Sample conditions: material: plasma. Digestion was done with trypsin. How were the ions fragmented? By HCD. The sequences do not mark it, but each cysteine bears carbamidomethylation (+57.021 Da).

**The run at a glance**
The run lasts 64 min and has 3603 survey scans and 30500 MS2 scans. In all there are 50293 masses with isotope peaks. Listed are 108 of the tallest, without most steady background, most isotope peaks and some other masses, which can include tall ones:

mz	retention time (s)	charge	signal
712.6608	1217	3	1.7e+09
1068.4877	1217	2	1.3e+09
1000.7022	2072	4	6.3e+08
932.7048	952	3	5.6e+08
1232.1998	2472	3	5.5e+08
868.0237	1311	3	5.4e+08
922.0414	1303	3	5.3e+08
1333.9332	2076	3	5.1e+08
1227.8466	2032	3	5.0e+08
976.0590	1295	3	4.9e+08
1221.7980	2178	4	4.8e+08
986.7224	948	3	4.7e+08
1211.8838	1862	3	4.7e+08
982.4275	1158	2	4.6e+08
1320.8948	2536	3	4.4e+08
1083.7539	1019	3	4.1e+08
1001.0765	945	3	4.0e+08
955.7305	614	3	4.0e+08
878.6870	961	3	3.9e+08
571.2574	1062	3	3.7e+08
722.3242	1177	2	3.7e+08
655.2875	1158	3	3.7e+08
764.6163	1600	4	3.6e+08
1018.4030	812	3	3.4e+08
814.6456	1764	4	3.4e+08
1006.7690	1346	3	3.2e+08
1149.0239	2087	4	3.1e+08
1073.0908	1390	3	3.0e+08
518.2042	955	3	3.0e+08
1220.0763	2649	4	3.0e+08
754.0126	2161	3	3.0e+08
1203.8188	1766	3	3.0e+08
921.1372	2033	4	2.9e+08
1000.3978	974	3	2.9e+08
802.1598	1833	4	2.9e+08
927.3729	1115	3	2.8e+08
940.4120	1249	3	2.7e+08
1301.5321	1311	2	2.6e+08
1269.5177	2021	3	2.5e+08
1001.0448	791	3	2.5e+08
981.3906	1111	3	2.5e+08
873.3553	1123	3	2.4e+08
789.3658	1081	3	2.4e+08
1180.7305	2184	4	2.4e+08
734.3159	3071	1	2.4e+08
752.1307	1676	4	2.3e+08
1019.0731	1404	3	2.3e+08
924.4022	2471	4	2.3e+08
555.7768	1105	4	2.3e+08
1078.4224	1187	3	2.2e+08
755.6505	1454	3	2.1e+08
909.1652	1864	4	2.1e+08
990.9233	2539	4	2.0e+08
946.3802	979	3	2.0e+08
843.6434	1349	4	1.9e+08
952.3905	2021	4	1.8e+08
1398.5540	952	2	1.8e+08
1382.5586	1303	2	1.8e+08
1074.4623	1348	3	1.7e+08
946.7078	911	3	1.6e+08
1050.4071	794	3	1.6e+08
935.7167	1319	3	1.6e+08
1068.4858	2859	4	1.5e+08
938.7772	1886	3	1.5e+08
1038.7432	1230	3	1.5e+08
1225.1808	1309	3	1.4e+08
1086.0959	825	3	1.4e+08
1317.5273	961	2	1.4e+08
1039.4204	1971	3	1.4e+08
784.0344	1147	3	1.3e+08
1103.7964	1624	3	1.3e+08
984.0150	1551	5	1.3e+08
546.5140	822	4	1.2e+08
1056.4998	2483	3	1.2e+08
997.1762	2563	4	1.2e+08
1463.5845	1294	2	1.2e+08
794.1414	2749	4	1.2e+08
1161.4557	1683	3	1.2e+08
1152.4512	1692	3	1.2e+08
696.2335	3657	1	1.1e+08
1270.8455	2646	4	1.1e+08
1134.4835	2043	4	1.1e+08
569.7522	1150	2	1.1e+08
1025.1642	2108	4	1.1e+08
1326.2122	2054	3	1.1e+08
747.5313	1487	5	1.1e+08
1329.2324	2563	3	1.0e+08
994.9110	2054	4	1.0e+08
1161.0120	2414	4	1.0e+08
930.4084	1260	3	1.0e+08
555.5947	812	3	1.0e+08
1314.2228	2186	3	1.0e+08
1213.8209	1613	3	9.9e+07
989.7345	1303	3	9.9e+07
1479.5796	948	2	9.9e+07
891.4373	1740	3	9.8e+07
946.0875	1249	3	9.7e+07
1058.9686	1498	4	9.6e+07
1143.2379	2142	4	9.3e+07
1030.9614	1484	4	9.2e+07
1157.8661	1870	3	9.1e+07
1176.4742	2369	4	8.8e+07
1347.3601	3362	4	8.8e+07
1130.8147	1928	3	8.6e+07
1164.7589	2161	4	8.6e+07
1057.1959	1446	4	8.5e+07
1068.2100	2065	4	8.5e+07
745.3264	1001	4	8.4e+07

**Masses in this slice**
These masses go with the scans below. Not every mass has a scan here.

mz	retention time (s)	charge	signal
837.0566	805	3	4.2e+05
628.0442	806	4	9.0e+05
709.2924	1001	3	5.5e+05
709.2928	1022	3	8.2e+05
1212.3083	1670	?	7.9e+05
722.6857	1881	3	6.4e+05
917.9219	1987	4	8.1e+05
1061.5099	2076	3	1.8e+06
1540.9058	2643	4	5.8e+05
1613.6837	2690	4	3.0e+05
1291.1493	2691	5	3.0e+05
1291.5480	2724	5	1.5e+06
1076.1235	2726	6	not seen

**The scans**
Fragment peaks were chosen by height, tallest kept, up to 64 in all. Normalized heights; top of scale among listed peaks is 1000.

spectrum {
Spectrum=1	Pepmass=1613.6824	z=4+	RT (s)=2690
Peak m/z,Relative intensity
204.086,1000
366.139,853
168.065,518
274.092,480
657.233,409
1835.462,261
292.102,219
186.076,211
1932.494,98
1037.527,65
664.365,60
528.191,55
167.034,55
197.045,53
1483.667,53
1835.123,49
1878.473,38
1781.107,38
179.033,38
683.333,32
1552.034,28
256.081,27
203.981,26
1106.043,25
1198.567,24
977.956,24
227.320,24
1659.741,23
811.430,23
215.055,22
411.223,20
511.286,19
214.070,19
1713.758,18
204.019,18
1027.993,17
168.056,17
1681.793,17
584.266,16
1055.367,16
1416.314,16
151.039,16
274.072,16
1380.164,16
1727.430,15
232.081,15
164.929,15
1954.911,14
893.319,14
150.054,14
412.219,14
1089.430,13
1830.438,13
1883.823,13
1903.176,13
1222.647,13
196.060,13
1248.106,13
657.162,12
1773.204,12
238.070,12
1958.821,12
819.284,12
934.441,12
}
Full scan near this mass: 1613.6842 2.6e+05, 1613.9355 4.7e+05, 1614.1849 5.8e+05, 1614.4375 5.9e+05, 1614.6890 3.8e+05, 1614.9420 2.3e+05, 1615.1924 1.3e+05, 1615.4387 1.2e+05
Best hit: GDSGGPLVCMDANN(+2204.77)VTYVWGVVSWGENCGKPEFPGVYTK
Match confidence: high
Peak annotations: 204.086 (HexNAc oxonium), 366.139 (HexHexNAc oxonium), 168.065 (HexNAc-2H2O oxonium), 274.092 (NeuAc-H2O oxonium), 657.233 (HexHexNAcNeuAc oxonium), 292.102 (NeuAc oxonium), 186.076 (HexNAc-H2O oxonium), 1037.527 (y9), 664.365 (y6), 528.191 (Hex2HexNAc oxonium), 683.333 (b8), 1659.741 (Y4 3+), 811.430 (y7), 411.223 (y3), 1713.758 (Y5 3+), 1027.993 (y18 2+), 584.266 (b7), 1416.314 (Y0 3+), 412.219 (int. GKPE), 1089.430 (b11), 1222.647 (y11)

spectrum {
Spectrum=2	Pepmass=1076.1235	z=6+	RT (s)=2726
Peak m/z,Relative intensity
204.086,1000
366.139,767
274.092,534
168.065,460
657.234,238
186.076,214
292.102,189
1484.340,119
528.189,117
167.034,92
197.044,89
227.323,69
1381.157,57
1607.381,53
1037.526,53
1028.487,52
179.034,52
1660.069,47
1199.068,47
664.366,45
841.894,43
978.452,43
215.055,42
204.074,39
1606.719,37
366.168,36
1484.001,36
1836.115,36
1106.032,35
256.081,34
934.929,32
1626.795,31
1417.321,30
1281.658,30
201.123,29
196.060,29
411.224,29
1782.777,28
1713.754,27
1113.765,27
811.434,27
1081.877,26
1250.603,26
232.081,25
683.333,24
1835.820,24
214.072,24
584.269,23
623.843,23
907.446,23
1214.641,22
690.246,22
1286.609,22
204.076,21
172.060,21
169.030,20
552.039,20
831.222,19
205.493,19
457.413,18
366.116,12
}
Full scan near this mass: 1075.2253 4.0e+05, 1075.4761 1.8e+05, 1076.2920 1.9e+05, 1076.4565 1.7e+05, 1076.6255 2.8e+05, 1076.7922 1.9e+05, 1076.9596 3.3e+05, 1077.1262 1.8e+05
Best hit: GDSGGPLVCMDANN(+2204.77)VTYVWGVVSWGENCGKPEFPGVYTK
Match confidence: high
Peak annotations: 204.086 (HexNAc oxonium), 366.139 (HexHexNAc oxonium), 274.092 (NeuAc-H2O oxonium), 168.065 (HexNAc-2H2O oxonium), 657.234 (HexHexNAcNeuAc oxonium), 186.076 (HexNAc-H2O oxonium), 292.102 (NeuAc oxonium), 1484.340 (Y1 3+ isotope), 528.189 (Hex2HexNAc oxonium), 1037.526 (y9), 1199.068 (y21 2+), 664.366 (y6), 841.894 (y15 2+), 978.452 (y17 2+), 1484.001 (Y1 3+), 1106.032 (y20 2+), 934.929 (y16 2+), 201.123 (int. VT), 411.224 (y3), 1713.754 (Y5 3+), 811.434 (y7), 683.333 (b8), 584.269 (b7)

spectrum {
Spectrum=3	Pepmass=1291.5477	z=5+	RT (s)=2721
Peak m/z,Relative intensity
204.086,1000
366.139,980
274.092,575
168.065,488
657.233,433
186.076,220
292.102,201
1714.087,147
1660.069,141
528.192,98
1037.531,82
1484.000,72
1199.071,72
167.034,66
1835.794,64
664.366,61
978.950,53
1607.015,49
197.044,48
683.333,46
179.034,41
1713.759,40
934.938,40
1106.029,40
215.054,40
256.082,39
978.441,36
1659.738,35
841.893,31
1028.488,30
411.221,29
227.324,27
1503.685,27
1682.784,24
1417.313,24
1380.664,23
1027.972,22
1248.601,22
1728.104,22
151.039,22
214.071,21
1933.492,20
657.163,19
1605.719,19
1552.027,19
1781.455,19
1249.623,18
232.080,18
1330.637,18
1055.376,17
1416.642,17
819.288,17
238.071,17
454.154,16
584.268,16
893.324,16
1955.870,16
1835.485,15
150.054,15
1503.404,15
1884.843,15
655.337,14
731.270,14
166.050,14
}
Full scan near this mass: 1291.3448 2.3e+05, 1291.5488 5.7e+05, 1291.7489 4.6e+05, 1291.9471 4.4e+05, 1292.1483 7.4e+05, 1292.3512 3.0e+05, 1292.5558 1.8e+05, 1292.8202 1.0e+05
Best hit: GDSGGPLVCMDANN(+2204.77)VTYVWGVVSWGENCGKPEFPGVYTK at M+2
Match confidence: high
Peak annotations: 204.086 (HexNAc oxonium), 366.139 (HexHexNAc oxonium), 274.092 (NeuAc-H2O oxonium), 168.065 (HexNAc-2H2O oxonium), 657.233 (HexHexNAcNeuAc oxonium), 186.076 (HexNAc-H2O oxonium), 292.102 (NeuAc oxonium), 1714.087 (Y5 3+ isotope), 1660.069 (Y4 3+ isotope), 528.192 (Hex2HexNAc oxonium), 1037.531 (y9), 1484.000 (Y1 3+), 1199.071 (y21 2+), 664.366 (y6), 978.950 (y17 2+ isotope), 683.333 (b8), 1713.759 (Y5 3+), 934.938 (y16 2+), 1106.029 (y20 2+), 978.441 (y17 2+), 1659.738 (Y4 3+), 841.893 (y15 2+), 411.221 (y3), 1682.784 (y15), 1380.664 (y24 2+), 1027.972 (y18 2+), 1248.601 (y22 2+), 1605.719 (b30 2+), 584.268 (b7), 1955.870 (y17), 655.337 (a8)

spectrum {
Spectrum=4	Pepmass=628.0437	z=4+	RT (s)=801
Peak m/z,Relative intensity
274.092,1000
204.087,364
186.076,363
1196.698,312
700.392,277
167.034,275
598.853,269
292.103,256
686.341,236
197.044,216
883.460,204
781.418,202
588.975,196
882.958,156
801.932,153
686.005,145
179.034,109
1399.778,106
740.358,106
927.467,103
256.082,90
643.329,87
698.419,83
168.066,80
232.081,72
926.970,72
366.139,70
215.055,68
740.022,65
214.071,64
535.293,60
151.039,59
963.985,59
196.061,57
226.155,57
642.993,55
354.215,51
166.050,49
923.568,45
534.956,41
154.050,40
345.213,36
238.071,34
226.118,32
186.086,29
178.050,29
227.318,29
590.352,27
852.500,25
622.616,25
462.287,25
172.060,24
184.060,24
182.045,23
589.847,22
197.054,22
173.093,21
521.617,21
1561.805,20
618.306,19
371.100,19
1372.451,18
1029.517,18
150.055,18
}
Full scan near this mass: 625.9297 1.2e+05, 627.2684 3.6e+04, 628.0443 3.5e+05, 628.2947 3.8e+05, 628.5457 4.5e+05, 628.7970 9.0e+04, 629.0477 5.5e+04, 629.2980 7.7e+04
Best hit: ATTPKPQKPTK with O-linked sugar of composition HexNAc2Hex2NeuAc2 (+1312.455 Da); the site is not settled
Match confidence: high
Peak annotations: 274.092 (NeuAc-H2O oxonium), 204.087 (HexNAc oxonium), 186.076 (HexNAc-H2O oxonium), 1196.698 (Y0), 700.392 (Y1 2+), 598.853 (Y0 2+), 292.103 (NeuAc oxonium), 1399.778 (Y1), 698.419 (y6), 168.066 (HexNAc-2H2O oxonium), 366.139 (HexHexNAc oxonium), 226.155 (int. PK), 354.215 (int. KPQ), 923.568 (y8), 345.213 (y3), 226.118 (int. PQ), 852.500 (b8), 462.287 (y8 2+), 173.093 (b2)

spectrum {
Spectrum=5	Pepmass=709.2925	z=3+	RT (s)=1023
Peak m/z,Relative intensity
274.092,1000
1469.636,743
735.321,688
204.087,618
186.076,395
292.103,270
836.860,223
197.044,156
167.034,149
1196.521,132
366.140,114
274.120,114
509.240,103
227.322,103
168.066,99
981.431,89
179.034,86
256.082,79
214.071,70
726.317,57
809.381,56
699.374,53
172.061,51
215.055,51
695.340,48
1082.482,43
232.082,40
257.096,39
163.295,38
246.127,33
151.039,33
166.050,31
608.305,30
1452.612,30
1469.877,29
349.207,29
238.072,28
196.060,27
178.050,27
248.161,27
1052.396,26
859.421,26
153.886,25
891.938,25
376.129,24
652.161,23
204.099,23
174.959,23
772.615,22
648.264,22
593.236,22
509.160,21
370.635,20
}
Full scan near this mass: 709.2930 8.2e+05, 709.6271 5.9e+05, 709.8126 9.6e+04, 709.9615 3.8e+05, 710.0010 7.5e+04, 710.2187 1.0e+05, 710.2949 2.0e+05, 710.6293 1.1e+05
Best hit: LCNTGDNSVCTTK and O-linked sugar of composition HexNAc1Hex1NeuAc1 (+656.228 Da), position not fixed by the fragments
Match confidence: high
Peak annotations: 274.092 (NeuAc-H2O oxonium), 1469.636 (Y0), 735.321 (Y0 2+), 204.087 (HexNAc oxonium), 186.076 (HexNAc-H2O oxonium), 292.103 (NeuAc oxonium), 836.860 (Y1 2+), 1196.521 (y11), 366.140 (HexHexNAc oxonium), 274.120 (b2), 509.240 (y4), 168.066 (HexNAc-2H2O oxonium), 981.431 (y9), 809.381 (y7), 695.340 (y6), 1082.482 (y10), 246.127 (a2), 608.305 (y5), 349.207 (y3), 248.161 (y2), 376.129 (int. CNT)

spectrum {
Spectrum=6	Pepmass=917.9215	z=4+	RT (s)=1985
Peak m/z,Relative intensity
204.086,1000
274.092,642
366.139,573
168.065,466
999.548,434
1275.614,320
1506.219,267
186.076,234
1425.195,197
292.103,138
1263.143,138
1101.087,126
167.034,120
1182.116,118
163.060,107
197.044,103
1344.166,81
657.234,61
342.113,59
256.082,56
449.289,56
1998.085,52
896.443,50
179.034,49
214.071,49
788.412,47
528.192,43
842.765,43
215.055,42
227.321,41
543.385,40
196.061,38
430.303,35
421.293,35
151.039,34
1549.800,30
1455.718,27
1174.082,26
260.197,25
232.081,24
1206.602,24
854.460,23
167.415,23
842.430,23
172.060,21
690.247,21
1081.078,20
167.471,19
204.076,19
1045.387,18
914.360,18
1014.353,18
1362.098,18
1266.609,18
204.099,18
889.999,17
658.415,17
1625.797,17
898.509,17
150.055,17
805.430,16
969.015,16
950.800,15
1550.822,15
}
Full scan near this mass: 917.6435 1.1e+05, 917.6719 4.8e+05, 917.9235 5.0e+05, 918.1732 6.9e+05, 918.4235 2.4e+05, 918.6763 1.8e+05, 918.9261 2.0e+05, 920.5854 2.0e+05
Best hit: VVLHPN(+1872.65)YSQVDIGLIK at M+1
Match confidence: high
Peak annotations: 204.086 (HexNAc oxonium), 274.092 (NeuAc-H2O oxonium), 366.139 (HexHexNAc oxonium), 168.065 (HexNAc-2H2O oxonium), 999.548 (Y1 2+), 186.076 (HexNAc-H2O oxonium), 292.103 (NeuAc oxonium), 1263.143 (Y4 2+), 1101.087 (Y2 2+), 1182.116 (Y3 2+), 1344.166 (Y5 2+), 657.234 (HexHexNAcNeuAc oxonium), 449.289 (b4), 1998.085 (Y1), 896.443 (Y5 3+), 788.412 (Y3 3+), 528.192 (Hex2HexNAc oxonium), 842.765 (Y4 3+ isotope), 543.385 (y5), 430.303 (y4), 421.293 (a4), 260.197 (y2), 842.430 (Y4 3+), 658.415 (y6), 805.430 (b7-H2O)

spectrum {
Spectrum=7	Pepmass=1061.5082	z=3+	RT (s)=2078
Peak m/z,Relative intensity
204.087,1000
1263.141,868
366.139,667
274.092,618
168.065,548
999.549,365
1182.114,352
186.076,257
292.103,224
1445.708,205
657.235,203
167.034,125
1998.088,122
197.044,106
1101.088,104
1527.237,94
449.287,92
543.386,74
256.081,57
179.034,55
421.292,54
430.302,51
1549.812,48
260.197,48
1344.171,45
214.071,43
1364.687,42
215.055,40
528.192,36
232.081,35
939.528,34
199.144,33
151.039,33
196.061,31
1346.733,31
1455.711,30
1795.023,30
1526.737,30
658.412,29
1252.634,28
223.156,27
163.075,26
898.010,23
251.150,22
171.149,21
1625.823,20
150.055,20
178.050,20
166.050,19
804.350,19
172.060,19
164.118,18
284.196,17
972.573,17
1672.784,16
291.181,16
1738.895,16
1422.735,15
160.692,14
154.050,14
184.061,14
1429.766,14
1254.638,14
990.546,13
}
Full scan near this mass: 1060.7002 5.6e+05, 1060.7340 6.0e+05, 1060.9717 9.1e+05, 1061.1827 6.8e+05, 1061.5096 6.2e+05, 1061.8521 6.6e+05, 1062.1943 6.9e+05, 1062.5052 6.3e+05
Best hit: VVLHPN(+1386.49)YSQVDIGLIK at M+1
Match confidence: high
Peak annotations: 204.087 (HexNAc oxonium), 1263.141 (Y4 2+), 366.139 (HexHexNAc oxonium), 274.092 (NeuAc-H2O oxonium), 168.065 (HexNAc-2H2O oxonium), 999.549 (Y1 2+), 1182.114 (Y3 2+), 186.076 (HexNAc-H2O oxonium), 292.103 (NeuAc oxonium), 657.235 (HexHexNAcNeuAc oxonium), 1998.088 (Y1), 1101.088 (Y2 2+), 449.287 (b4), 543.386 (y5), 421.292 (a4), 430.302 (y4), 260.197 (y2), 1344.171 (Y5 2+), 528.192 (Hex2HexNAc oxonium), 199.144 (b2), 1346.733 (y12), 1795.023 (Y0), 658.412 (y6), 1252.634 (b11), 223.156 (int. LH-CO), 898.010 (Y0 2+), 251.150 (int. LH), 171.149 (a2), 284.196 (int. IGL), 972.573 (y9), 1422.735 (b13)

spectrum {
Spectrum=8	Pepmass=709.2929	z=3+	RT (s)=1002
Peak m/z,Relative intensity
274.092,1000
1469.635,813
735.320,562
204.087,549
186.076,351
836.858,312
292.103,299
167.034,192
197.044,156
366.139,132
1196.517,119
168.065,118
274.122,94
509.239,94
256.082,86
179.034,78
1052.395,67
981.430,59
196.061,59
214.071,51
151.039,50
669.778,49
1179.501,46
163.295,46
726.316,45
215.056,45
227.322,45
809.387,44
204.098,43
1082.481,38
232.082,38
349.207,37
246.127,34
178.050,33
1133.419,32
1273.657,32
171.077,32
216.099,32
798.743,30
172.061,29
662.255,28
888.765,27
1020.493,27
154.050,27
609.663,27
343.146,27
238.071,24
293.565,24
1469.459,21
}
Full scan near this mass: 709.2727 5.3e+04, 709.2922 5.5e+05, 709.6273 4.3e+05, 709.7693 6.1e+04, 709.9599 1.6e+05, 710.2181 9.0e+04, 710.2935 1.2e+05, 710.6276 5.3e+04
Best hit: LCNTGDNSVCTTK with O-linked sugar of composition HexNAc1Hex1NeuAc1 (+656.228 Da); the site is not settled
Match confidence: high
Peak annotations: 274.092 (NeuAc-H2O oxonium), 1469.635 (Y0), 735.320 (Y0 2+), 204.087 (HexNAc oxonium), 186.076 (HexNAc-H2O oxonium), 836.858 (Y1 2+), 292.103 (NeuAc oxonium), 366.139 (HexHexNAc oxonium), 1196.517 (y11), 168.065 (HexNAc-2H2O oxonium), 274.122 (b2), 509.239 (y4), 981.430 (y9), 669.778 (y12-H2O 2+), 1179.501 (y11-NH3), 809.387 (y7), 1082.481 (y10), 349.207 (y3), 246.127 (a2), 216.099 (int. NT)

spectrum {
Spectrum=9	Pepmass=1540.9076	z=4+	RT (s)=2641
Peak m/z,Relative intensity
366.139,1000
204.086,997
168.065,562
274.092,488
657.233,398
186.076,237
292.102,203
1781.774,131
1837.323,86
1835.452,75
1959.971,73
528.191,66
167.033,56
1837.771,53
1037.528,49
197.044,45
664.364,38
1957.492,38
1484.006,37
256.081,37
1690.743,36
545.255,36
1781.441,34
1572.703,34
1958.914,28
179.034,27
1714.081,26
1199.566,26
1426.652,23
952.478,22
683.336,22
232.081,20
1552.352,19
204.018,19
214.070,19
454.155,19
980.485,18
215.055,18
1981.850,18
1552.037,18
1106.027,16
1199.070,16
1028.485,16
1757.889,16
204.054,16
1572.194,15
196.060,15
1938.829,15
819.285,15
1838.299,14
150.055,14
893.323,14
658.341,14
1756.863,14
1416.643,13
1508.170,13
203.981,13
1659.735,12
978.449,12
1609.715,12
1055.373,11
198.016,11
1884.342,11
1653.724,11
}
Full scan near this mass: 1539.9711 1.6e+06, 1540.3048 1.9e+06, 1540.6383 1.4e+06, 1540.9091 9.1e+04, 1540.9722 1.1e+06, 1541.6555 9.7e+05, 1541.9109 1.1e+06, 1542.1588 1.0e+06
Best hit: not identified

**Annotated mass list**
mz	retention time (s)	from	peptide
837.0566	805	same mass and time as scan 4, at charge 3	ATTPKPQKPTK with O-linked sugar of composition HexNAc2Hex2NeuAc2 (+1312.455 Da); the site is not settled
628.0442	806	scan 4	ATTPKPQKPTK with O-linked sugar of composition HexNAc2Hex2NeuAc2 (+1312.455 Da) (unlocalised)
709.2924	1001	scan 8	LCNTGDNSVCTTK and O-linked sugar of composition HexNAc1Hex1NeuAc1 (+656.228 Da), position not fixed by the fragments
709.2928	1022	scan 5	LCNTGDNSVCTTK, carrying O-linked sugar of composition HexNAc1Hex1NeuAc1 (+656.228 Da) at an undetermined site
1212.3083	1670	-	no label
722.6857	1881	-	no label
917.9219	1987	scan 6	VVLHPN(+1872.65)YSQVDIGLIK at M+1
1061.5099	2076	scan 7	VVLHPN(+1386.49)YSQVDIGLIK at M+1
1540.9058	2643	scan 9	no label
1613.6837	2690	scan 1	GDSGGPLVCMDANN(+2204.77)VTYVWGVVSWGENCGKPEFPGVYTK
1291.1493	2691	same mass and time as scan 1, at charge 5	GDSGGPLVCMDANN(+2204.77)VTYVWGVVSWGENCGKPEFPGVYTK
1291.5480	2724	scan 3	GDSGGPLVCMDANN(+2204.77)VTYVWGVVSWGENCGKPEFPGVYTK at M+2
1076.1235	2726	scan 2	GDSGGPLVCMDANN(+2204.77)VTYVWGVVSWGENCGKPEFPGVYTK